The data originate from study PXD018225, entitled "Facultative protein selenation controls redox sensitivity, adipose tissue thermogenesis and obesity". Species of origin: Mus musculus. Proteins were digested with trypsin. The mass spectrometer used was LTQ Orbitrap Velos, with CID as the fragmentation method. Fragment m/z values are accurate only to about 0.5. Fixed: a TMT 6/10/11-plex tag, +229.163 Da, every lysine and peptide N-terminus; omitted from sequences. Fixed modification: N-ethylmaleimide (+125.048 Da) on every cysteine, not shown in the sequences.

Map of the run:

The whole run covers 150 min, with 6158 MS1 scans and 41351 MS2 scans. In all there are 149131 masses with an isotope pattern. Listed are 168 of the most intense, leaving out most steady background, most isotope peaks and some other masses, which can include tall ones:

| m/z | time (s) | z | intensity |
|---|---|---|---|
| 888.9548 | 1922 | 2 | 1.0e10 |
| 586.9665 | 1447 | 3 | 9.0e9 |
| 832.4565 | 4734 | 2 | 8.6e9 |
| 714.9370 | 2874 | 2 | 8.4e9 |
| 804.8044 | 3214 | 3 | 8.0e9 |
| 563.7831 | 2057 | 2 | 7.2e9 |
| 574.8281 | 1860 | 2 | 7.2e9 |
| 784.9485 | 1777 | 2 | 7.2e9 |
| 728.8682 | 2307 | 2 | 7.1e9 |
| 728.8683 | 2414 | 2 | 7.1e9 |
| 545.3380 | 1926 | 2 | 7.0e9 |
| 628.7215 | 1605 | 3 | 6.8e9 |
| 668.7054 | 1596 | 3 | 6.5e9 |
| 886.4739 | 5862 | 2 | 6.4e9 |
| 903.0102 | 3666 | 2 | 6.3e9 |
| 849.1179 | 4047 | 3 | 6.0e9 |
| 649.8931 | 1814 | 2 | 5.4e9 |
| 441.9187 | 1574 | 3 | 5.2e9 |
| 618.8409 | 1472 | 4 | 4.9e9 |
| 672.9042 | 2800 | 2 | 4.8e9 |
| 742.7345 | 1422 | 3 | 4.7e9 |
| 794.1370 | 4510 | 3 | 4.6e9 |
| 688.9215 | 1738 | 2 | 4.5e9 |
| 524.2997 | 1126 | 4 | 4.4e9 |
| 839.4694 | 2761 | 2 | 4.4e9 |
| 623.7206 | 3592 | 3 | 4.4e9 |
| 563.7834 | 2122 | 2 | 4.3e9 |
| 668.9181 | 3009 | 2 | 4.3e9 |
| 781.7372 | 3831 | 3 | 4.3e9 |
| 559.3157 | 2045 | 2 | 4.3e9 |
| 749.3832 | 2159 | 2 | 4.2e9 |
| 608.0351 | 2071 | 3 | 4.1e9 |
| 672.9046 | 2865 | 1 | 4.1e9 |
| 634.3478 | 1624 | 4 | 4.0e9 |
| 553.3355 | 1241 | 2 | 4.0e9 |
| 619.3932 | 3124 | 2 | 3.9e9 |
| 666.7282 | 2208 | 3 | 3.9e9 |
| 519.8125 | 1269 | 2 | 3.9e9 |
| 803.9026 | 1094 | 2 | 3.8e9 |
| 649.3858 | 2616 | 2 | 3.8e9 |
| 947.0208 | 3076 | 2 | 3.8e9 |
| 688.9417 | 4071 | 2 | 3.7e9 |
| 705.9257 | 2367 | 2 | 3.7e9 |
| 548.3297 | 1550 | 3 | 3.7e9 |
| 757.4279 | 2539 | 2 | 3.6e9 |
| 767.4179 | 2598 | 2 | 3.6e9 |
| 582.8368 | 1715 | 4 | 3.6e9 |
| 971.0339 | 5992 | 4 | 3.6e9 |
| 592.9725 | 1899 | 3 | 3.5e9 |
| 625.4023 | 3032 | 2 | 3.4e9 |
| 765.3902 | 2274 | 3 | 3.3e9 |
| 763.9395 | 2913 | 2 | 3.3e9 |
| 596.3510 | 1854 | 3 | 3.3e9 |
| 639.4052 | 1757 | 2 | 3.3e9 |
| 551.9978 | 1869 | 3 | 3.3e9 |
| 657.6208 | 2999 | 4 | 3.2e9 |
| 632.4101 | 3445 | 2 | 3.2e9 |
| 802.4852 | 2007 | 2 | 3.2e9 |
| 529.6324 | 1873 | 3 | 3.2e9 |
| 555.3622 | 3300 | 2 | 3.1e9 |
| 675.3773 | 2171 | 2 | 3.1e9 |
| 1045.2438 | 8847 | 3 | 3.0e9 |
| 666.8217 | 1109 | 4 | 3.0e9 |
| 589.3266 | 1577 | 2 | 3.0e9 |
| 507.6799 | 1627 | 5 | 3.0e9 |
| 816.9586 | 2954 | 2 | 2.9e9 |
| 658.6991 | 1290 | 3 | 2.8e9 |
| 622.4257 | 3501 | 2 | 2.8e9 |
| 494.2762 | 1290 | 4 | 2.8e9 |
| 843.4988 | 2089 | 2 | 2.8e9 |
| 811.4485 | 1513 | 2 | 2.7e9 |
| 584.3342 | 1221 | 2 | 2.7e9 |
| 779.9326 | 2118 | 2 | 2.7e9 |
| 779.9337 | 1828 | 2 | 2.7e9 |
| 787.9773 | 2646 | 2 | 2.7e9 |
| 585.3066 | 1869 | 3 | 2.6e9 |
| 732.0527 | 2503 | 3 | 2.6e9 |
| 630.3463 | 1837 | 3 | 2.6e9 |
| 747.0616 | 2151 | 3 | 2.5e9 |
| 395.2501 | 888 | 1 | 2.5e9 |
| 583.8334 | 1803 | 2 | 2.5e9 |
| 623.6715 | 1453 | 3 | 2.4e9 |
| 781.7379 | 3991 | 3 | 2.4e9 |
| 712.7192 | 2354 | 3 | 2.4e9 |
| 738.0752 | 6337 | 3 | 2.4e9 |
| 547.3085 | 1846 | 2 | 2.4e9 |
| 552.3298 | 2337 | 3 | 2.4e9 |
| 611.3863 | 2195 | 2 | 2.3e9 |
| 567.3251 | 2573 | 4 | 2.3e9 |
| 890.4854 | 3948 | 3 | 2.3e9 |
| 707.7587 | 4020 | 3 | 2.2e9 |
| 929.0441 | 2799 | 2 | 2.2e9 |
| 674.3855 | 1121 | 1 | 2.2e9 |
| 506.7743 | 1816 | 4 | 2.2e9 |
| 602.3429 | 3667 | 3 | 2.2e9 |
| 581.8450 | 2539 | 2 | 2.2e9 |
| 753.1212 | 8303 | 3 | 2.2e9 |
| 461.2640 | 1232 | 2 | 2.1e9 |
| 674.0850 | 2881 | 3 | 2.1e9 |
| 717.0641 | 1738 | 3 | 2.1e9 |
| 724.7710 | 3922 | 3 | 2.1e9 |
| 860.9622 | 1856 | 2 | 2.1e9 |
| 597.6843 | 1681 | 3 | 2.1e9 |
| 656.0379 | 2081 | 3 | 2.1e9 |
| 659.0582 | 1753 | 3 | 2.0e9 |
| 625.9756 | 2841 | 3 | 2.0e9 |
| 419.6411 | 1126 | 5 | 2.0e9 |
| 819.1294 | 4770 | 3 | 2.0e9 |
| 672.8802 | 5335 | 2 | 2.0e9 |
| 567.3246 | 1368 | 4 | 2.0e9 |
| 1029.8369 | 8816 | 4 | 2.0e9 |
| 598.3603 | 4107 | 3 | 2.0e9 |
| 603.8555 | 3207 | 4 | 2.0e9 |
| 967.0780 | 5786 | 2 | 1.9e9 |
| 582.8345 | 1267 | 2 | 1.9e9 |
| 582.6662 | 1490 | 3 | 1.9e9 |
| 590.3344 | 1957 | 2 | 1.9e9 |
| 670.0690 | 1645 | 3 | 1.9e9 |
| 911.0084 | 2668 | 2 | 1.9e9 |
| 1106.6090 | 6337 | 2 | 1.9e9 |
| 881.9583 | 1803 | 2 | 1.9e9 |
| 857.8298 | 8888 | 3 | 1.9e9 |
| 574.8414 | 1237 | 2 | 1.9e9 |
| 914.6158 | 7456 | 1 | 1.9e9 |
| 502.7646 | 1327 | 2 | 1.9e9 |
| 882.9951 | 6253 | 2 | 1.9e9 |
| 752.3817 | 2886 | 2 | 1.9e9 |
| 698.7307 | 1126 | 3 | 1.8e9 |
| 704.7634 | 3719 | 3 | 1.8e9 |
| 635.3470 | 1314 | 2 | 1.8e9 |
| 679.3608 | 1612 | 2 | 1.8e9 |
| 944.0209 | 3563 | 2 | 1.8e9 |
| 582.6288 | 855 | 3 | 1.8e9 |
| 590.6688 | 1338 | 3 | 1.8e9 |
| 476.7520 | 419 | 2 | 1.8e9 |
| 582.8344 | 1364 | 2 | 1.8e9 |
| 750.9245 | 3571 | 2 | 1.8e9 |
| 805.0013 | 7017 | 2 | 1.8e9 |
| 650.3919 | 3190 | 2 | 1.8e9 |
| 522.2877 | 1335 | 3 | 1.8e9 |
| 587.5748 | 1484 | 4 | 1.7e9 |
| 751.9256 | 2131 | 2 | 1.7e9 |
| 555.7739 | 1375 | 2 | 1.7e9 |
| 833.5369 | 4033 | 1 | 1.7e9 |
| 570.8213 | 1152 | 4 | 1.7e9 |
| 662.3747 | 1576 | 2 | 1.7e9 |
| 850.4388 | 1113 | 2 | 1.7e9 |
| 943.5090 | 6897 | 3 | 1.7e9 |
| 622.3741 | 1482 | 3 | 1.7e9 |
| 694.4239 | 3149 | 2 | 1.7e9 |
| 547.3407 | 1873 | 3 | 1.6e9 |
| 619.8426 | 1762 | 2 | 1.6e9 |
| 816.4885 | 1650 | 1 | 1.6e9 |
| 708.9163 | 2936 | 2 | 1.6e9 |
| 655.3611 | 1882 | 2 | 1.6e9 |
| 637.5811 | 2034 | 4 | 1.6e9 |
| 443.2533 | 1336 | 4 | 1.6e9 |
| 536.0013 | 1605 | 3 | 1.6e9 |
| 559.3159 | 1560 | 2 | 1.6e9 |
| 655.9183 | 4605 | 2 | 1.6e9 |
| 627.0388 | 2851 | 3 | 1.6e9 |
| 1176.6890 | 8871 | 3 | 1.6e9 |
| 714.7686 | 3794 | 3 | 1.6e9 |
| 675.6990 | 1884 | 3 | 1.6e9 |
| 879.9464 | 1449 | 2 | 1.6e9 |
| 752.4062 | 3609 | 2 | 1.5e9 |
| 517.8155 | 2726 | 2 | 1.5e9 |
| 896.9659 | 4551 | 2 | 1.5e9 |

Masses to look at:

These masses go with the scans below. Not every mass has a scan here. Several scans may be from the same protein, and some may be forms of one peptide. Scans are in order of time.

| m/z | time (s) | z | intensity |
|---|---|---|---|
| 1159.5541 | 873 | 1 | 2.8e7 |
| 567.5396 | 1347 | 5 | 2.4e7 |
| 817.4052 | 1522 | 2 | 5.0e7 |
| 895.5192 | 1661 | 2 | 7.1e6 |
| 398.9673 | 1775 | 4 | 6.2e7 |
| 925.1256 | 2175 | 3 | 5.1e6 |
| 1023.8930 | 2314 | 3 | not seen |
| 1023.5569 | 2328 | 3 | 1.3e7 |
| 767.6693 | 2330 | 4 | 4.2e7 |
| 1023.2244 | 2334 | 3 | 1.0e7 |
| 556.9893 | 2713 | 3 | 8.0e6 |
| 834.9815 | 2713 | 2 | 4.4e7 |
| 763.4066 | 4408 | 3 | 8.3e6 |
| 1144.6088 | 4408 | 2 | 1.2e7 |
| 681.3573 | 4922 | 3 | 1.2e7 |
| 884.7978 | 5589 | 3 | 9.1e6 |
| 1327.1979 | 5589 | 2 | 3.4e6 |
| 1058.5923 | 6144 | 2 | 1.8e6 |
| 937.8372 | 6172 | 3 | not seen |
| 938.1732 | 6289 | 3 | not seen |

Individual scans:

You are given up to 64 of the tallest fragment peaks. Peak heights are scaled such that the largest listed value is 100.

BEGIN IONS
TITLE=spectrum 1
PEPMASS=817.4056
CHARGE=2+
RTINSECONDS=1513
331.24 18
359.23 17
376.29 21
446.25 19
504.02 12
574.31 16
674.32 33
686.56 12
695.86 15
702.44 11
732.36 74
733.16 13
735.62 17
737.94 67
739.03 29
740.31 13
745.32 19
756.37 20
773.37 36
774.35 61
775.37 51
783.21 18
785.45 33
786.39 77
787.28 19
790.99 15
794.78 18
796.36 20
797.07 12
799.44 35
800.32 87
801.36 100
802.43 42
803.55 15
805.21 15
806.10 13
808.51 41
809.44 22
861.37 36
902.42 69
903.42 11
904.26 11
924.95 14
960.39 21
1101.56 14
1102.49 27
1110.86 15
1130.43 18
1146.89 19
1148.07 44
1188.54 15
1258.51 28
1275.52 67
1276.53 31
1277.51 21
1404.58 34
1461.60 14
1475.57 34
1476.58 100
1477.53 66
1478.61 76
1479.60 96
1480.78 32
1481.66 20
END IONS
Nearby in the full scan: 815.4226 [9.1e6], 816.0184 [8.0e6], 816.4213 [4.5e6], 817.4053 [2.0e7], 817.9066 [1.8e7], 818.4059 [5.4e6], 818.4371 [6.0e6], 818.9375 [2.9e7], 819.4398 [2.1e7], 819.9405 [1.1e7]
Fragment ions:
ion	m/z
y1	376.29
y3	732.36
y4	861.37
y5	960.39
y6	1188.54
y7	1275.52
b1	359.23
b2	446.25
b3	674.32
b4	773.37
b5	902.42
b6	1130.43
b7	1258.51
a1	331.24
a4	745.32
a6	1102.49
p-18^2	808.51
y3 M+1	733.16
b5 M+1	903.42
y7 M+1	1276.53
Assignment: ESCVECQK
Estimated confidence: near certain

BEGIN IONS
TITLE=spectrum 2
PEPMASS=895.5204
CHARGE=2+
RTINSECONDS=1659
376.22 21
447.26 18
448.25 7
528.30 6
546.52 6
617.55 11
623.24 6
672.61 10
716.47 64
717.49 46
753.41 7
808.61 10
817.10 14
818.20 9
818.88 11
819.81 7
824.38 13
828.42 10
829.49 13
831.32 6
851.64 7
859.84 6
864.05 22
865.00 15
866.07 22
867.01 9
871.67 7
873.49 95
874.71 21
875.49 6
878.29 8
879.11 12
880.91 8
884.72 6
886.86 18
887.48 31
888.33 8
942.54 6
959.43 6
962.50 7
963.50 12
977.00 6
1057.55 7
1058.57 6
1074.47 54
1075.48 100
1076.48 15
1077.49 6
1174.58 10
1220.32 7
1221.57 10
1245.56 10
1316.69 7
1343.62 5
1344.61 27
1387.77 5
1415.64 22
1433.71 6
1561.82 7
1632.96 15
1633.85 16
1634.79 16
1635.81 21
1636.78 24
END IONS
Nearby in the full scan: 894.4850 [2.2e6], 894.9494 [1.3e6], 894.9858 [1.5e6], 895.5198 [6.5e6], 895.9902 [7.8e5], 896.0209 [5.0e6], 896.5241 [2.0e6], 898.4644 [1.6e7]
Fragment ions:
ion	m/z
y1	376.22
y2	447.26
y4	617.55
y5	716.47
y6	831.32
y7	962.50
b5	828.42
b6	959.43
b7	1074.47
b10	1343.62
b10^2	672.61
y3-18	528.30
b6-17	942.54
b7-17	1057.55
p-17^2	887.48
y2 M+1	448.25
Assignment: LAREEMDVAVAK
Estimated confidence: near certain

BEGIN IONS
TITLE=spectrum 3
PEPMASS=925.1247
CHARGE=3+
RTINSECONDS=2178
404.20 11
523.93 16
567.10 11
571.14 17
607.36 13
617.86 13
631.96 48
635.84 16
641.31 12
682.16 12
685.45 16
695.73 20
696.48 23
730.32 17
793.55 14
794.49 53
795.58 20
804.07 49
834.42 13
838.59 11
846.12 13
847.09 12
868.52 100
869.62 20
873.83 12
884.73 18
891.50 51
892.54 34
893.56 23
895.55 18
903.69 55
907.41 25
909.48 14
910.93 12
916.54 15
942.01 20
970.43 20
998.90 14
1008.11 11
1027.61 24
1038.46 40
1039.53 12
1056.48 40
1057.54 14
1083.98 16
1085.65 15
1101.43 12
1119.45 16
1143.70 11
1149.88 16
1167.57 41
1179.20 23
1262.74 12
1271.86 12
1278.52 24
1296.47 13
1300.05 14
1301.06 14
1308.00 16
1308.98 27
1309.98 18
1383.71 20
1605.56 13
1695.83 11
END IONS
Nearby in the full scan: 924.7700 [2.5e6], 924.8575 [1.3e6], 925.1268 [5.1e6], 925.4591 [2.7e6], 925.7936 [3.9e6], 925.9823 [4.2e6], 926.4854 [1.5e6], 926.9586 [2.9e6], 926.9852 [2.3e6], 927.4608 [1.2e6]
Fragment ions:
ion	m/z
y5	607.36
y8	834.42
y9	891.50
y10	1038.46
y11	1167.57
y12	1296.47
y13	1383.71
b5^2	523.93
b7	1262.74
b7^2	631.96
b10^2	804.07
b11^2	868.52
b12^2	942.01
b13^2	970.43
b14^2	998.90
b15^2	1027.61
b16^2	1083.98
b17^2	1119.45
b20^2	1300.05
y19-18^2	1056.48
y9 M+1	892.54
y10 M+1	1039.53
Assignment: KGWSESEQSEEFGGGIATMER
Estimated confidence: near certain

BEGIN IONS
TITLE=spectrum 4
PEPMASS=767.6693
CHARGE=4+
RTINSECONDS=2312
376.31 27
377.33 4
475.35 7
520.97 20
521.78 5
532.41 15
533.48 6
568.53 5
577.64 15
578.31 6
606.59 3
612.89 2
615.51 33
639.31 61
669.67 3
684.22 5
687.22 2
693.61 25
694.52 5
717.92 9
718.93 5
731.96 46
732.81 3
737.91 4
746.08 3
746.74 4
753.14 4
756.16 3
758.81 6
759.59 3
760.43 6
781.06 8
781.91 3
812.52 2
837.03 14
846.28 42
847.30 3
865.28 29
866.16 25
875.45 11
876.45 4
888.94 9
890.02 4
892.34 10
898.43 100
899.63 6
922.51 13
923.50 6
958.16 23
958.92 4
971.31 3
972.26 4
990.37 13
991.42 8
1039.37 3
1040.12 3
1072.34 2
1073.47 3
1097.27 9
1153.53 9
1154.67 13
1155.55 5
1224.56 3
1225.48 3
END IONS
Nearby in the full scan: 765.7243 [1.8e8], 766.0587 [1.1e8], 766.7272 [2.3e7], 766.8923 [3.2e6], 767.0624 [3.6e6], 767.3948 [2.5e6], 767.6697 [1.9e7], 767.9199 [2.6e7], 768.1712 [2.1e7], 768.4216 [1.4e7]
Fragment ions:
ion	m/z
y1	376.31
y2	475.35
y3	532.41
y4	760.43
y5	875.45
y6	990.37
y7	1153.53
y8	1224.56
b8^2	781.06
b11^2	922.51
b11^3	615.51
b12^2	958.16
b12^3	639.31
b13^3	693.61
b14^2	1097.27
b14^3	731.96
b15^2	1154.67
b16^3	846.28
b17^3	865.28
b18^3	898.43
b10^3 or y7^2	577.64
y1 M+1	377.33
y3 M+1	533.48
y6 M+1	991.42
y8 M+1	1225.48
Assignment: GKDKEAEDGIIAYDDCGVK
Estimated confidence: near certain

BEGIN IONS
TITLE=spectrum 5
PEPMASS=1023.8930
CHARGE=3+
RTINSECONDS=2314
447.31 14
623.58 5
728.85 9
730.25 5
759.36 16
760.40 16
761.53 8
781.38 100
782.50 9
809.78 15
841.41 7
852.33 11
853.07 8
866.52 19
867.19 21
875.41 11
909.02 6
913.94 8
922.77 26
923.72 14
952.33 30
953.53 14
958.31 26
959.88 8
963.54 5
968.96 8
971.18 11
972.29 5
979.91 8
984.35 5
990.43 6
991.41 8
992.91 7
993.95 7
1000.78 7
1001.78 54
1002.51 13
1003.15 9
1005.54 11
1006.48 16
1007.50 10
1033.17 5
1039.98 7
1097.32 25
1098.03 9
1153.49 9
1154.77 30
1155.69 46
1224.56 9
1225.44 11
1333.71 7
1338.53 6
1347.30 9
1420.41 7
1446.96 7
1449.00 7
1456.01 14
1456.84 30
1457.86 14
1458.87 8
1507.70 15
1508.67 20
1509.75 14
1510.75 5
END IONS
Fragment ions:
ion	m/z
y4	760.40
y5	875.41
y6	990.43
y7	1153.49
y8	1224.56
y11	1507.70
b3	759.36
b5^2	623.58
b8^2	781.38
b9^2	809.78
b11^2	922.77
b12^2	958.31
b14^2	1097.32
b15^2	1154.77
y4 M+1	761.53
Assignment: GKDKEAEDGIIAYDDCGVK isolated at M+2
Estimated confidence: near certain

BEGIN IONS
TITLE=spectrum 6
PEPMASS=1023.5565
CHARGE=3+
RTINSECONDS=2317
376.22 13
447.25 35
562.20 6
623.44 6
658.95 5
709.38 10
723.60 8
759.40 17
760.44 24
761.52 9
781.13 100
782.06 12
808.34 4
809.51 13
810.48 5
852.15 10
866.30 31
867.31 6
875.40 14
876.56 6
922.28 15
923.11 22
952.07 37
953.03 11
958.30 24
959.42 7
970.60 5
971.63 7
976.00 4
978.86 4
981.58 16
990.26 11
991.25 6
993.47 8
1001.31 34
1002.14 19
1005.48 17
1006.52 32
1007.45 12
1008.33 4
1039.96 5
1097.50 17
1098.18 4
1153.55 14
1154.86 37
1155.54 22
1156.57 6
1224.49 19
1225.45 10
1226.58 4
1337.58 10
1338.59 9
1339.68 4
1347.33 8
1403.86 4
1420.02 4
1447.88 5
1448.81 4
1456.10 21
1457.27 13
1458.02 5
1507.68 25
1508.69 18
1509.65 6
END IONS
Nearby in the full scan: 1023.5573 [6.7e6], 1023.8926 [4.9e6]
Fragment ions:
ion	m/z
y1	376.22
y4	760.44
y5	875.40
y7	1153.55
y8	1224.49
y9	1337.58
y11	1507.68
y16^2	1155.54
b3	759.40
b5^2	623.44
b6^2	658.95
b7^2	723.60
b8^2	781.13
b9^2	809.51
b10^2	866.30
b12^2	958.30
b14^2	1097.50
y4 M+1	761.52
y8 M+1	1225.45
y9 M+1	1338.59
y11 M+1	1508.69
Assignment: GKDKEAEDGIIAYDDCGVK isolated at M+1
Estimated confidence: near certain

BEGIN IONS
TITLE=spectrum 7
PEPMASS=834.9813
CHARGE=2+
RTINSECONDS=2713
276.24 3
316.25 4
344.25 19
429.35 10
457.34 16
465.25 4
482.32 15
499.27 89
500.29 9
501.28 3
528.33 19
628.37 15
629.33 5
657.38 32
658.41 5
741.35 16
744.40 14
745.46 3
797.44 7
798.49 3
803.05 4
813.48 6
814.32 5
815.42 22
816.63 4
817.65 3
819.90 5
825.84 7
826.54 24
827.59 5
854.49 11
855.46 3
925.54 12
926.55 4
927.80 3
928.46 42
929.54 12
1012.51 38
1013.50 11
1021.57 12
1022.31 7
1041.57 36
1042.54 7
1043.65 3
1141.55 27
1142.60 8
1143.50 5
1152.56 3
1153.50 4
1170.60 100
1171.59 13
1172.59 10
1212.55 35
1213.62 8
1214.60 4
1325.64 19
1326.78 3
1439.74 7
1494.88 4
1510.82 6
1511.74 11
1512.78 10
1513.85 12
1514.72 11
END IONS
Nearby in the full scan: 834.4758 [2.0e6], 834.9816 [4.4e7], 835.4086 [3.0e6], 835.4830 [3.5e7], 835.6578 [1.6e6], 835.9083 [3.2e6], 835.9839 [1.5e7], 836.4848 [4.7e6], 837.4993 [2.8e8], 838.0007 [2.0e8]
Fragment ions:
ion	m/z
y4	499.27
y5	628.37
y6	741.35
y7	854.49
y8	925.54
y9	1012.51
y10	1141.55
y11	1212.55
y12	1325.64
b1	344.25
b2	457.34
b3	528.33
b4	657.38
b5	744.40
b6	815.42
b7	928.46
b8	1041.57
b9	1170.60
b12	1494.88
y4-17	482.32
b6-18	797.44
b9-18	1152.56
a1	316.25
a2	429.35
b4 M+1	658.41
b5 M+1	745.46
y7 M+1	855.46
y8 M+1	926.55
b7 M+1	929.54
y9 M+1	1013.50
b8 M+1	1042.54
b9 M+1	1171.59
y11 M+1	1213.62
y12 M+1	1326.78
Assignment: NLAESALLEPQVR
Estimated confidence: near certain

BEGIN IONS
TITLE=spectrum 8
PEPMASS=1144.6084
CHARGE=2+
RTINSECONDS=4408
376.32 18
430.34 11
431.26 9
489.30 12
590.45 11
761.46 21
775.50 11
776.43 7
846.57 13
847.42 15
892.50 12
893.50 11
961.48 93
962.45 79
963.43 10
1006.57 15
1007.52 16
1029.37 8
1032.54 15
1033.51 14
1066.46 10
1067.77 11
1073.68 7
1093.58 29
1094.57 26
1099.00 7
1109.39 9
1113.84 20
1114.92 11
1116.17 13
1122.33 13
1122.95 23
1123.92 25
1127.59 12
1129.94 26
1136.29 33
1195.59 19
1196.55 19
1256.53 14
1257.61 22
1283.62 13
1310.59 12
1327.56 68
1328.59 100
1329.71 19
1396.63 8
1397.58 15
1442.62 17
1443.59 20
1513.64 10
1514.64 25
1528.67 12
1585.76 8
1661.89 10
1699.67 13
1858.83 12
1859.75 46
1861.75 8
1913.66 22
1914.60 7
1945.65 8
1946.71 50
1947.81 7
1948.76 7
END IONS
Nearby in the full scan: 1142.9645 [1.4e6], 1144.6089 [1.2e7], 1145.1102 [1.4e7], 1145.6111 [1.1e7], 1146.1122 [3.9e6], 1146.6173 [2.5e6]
Fragment ions:
ion	m/z
y1	376.32
y2	489.30
y3	590.45
y5	761.46
y6	892.50
y7	1006.57
y8	1093.58
y9	1256.53
y10	1327.56
y11	1442.62
y12	1513.64
y15	1858.83
b2	430.34
b5	775.50
b6	846.57
b7	961.48
b8	1032.54
b9	1195.59
b11	1396.63
y10-17	1310.59
Assignment: ISPTFADAYSNMGNTLK
Estimated confidence: near certain

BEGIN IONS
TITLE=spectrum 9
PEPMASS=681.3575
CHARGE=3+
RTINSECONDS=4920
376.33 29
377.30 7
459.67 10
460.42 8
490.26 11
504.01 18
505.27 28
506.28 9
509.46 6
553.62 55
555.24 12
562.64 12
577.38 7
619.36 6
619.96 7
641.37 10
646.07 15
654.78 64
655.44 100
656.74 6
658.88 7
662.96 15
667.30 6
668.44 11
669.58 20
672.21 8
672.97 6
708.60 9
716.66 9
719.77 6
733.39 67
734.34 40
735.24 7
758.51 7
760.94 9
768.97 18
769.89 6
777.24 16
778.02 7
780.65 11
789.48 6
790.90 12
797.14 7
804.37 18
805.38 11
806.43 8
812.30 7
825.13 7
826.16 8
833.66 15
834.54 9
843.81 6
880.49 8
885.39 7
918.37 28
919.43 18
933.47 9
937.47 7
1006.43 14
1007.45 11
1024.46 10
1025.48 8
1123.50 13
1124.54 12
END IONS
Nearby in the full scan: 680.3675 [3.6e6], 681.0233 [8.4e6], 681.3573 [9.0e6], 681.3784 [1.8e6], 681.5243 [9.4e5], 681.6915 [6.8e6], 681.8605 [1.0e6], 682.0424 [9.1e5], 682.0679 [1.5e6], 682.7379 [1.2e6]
Fragment ions:
ion	m/z
y1	376.33
y4	804.37
y5	918.37
y5^2	459.67
y6^2	509.46
b5	880.49
b6	937.47
b7	1024.46
b8	1123.50
b9^2	619.36
b8-18^2	553.62
y2 or b2	505.27
y9^2 or b10^2	654.78
y3 or b4	733.39
y11^2 or b11^2	768.97
b12^2 or y12-18^2	833.66
y1 M+1	377.30
y4 M+1	805.38
y5 M+1	919.43
b7 M+1	1025.48
b8 M+1	1124.54
Assignment: QFLDFGSVNACEK isolated at M+1
Estimated confidence: very likely
Could also be: Q[Deamidated]FLDFGSVNACEK (long shot)

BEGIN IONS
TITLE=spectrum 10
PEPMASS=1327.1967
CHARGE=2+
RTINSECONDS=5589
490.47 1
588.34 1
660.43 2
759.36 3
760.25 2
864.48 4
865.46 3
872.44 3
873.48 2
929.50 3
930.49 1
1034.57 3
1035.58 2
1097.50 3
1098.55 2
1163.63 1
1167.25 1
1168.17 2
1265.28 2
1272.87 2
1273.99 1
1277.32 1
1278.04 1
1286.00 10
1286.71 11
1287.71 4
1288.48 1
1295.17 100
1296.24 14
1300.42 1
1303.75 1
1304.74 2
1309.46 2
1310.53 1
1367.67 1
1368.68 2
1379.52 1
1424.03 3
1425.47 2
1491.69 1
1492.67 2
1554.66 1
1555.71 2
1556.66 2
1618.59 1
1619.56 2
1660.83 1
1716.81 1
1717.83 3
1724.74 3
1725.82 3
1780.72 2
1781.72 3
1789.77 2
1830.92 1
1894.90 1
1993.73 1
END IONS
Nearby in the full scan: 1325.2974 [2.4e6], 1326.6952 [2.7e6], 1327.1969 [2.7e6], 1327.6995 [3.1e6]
Fragment ions:
ion	m/z
y4	660.43
y6	864.48
y8	1034.57
y9	1163.63
y13	1555.71
b6	759.36
b7	872.44
b8	929.50
b10	1097.50
b6 M+1	760.25
b7 M+1	873.48
b8 M+1	930.49
y8 M+1	1035.58
b10 M+1	1098.55
y13 M+1	1556.66
Assignment: GIGMGNLGPAGMGM[Oxidation]EGIGFGINK isolated at M+1
Estimated confidence: very likely
Could also be: GIGMGN[Deamidated]LGPAGMGM[Oxidation]EGIGFGINK (long shot)

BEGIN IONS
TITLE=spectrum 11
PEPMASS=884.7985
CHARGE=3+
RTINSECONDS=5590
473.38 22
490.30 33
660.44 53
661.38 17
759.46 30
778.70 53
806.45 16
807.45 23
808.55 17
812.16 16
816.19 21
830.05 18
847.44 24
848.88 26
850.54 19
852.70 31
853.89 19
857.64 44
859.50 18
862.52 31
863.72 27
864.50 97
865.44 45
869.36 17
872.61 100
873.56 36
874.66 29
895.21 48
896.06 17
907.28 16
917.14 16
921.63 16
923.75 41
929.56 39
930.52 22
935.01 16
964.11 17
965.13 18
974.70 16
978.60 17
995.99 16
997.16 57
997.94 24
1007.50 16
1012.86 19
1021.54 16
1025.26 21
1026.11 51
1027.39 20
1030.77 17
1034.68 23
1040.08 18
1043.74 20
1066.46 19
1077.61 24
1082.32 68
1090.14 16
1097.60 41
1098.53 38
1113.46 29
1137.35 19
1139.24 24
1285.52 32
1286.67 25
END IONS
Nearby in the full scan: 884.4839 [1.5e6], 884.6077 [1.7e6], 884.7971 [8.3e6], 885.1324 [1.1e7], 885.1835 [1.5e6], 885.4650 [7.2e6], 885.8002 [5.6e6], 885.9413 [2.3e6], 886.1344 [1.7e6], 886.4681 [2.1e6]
Fragment ions:
ion	m/z
y2	490.30
y4	660.44
y5	807.45
y6	864.50
y8	1034.68
y13^2	778.70
y15^2	862.52
b6	759.46
b7	872.61
b8	929.56
b10	1097.60
b17^2	895.21
b18^2	923.75
b19^2	997.16
b21^2	1082.32
b22^2	1139.24
y4 M+1	661.38
y6 M+1	865.44
b7 M+1	873.56
b8 M+1	930.52
Assignment: GIGMGNLGPAGM[Oxidation]GMEGIGFGINK
Estimated confidence: toss-up
Could also be: GIGMGNLGPAGMGM[Oxidation]EGIGFGINK (toss-up)

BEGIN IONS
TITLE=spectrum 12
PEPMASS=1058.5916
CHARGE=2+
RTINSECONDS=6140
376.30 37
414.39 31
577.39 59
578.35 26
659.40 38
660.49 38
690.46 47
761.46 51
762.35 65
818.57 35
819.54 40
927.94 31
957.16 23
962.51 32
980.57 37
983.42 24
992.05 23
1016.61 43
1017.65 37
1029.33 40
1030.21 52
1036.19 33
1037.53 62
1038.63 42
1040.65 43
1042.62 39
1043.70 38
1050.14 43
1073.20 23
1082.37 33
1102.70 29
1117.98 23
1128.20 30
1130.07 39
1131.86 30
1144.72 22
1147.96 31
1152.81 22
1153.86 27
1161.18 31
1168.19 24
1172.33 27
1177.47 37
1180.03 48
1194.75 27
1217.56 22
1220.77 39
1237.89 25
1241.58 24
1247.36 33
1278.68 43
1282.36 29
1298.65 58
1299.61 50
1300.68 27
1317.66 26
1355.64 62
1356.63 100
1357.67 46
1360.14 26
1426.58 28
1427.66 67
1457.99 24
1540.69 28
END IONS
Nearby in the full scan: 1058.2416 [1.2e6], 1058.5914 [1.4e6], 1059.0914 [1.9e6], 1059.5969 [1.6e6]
Fragment ions:
ion	m/z
y1	376.30
y3	659.40
y8	1298.65
y9	1355.64
y10	1426.58
b2	414.39
b3	577.39
b4	690.46
b5	761.46
b6	818.57
b3 M+1	578.35
y8 M+1	1299.61
Assignment: ALYLAGPNCLSPWK
Estimated confidence: near certain

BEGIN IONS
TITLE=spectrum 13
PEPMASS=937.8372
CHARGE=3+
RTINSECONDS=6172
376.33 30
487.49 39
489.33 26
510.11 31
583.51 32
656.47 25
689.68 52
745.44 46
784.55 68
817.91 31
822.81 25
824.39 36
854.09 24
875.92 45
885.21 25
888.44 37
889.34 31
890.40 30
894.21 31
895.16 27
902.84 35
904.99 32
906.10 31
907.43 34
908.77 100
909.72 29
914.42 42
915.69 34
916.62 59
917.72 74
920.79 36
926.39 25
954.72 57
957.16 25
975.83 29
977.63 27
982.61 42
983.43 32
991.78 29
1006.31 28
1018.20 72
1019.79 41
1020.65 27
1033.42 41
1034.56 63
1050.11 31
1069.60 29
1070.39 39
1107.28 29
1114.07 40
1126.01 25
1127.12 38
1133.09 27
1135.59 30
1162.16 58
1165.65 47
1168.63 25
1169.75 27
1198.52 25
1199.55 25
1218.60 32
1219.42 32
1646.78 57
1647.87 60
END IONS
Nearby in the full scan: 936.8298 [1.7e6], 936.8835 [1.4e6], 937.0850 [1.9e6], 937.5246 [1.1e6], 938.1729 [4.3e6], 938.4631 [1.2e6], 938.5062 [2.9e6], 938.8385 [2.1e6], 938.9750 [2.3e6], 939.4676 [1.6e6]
Fragment ions:
ion	m/z
y1	376.33
y2	489.33
y5	745.44
y12	1646.78
y12^2	824.39
b4	656.47
b5	784.55
b8	1165.65
b8^2	583.51
b10^2	689.68
b13^2	920.79
b14^2	977.63
b18^2	1162.16
b19^2	1218.60
y14-18^2	957.16
b16^2 or y16-18^2	1069.60
y12 M+1	1647.87
Assignment: AIELQPHFPDAYCNLANALK
Estimated confidence: near certain

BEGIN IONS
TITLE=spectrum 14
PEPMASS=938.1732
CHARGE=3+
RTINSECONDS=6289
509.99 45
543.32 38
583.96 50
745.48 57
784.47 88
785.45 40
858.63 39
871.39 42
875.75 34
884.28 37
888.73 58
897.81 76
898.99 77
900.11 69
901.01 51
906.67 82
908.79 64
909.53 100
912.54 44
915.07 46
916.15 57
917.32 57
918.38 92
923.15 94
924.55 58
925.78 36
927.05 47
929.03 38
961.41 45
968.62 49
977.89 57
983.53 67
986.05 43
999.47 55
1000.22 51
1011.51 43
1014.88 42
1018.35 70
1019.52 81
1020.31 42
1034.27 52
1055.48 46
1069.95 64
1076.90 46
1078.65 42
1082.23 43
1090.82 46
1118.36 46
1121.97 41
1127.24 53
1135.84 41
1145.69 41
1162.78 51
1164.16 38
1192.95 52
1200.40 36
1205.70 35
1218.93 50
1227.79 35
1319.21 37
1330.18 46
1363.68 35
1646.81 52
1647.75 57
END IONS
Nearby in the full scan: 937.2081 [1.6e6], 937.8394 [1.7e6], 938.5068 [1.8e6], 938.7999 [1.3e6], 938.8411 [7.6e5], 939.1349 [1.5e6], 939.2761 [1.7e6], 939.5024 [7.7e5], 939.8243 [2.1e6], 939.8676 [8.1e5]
Fragment ions:
ion	m/z
y5	745.48
y6	858.63
y8	1200.40
y9	1363.68
y12	1646.81
y13^2	897.81
y15^2	1014.88
y16^2	1078.65
b3	543.32
b5	784.47
b7^2	509.99
b14^2	977.89
b15^2	1034.27
b19^2	1218.93
b5 M+1	785.45
y12 M+1	1647.75
Assignment: AIELQPHFPDAYCNLANALK isolated at M+1
Estimated confidence: likely
Could also be: AIELQ[Deamidated]PHFPDAYCNLANALK (long shot)

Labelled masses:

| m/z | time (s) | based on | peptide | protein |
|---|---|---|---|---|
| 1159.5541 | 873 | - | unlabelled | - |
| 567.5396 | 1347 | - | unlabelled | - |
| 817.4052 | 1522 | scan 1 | ESCVECQK | Lima1 |
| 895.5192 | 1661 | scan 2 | LAREEMDVAVAK | Coasy |
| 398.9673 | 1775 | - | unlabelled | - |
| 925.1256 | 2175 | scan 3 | KGWSESEQSEEFGGGIATMER | Lima1 |
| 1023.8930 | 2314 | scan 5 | GKDKEAEDGIIAYDDCGVK isolated at M+2 | Csde1 |
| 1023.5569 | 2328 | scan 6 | GKDKEAEDGIIAYDDCGVK isolated at M+1 | Csde1 |
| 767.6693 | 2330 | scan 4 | GKDKEAEDGIIAYDDCGVK | Csde1 |
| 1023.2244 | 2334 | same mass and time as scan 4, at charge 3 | GKDKEAEDGIIAYDDCGVK | Csde1 |
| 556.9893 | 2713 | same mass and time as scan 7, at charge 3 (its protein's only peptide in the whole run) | NLAESALLEPQVR | Tmem268 (rests on one peptide) |
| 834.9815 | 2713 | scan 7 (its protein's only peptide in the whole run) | NLAESALLEPQVR | Tmem268 (rests on one peptide) |
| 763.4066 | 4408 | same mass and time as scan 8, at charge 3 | ISPTFADAYSNMGNTLK | Ogt |
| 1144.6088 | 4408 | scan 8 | ISPTFADAYSNMGNTLK | Ogt |
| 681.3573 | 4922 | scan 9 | QFLDFGSVNACEK isolated at M+1 | Pdk1 |
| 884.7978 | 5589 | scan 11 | GIGMGNLGPAGM[Oxidation]GMEGIGFGINK (site uncertain) | Hnrnpm |
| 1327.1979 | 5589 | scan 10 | GIGMGNLGPAGMGM[Oxidation]EGIGFGINK isolated at M+1 | Hnrnpm |
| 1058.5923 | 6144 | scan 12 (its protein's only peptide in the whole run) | ALYLAGPNCLSPWK | Nbeal1 (rests on one peptide) |
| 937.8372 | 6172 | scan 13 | AIELQPHFPDAYCNLANALK | Ogt |
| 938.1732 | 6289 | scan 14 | AIELQPHFPDAYCNLANALK isolated at M+1 (uncertain) | Ogt |

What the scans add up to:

- Scans 1 and 3: 2 peptides of LIM domain and actin-binding protein 1 (Lima1, Q9ERG0). These scans cover residues 386-393 and 612-632 of its 753 residues.
- Scans 8, 13 and 14: 2 peptides of UDP-N-acetylglucosamine--peptide N-acetylglucosaminyltransferase 110 kDa subunit (Ogt, Q8CGY8). These scans cover residues 285-304 and 390-406 of its 1046 residues.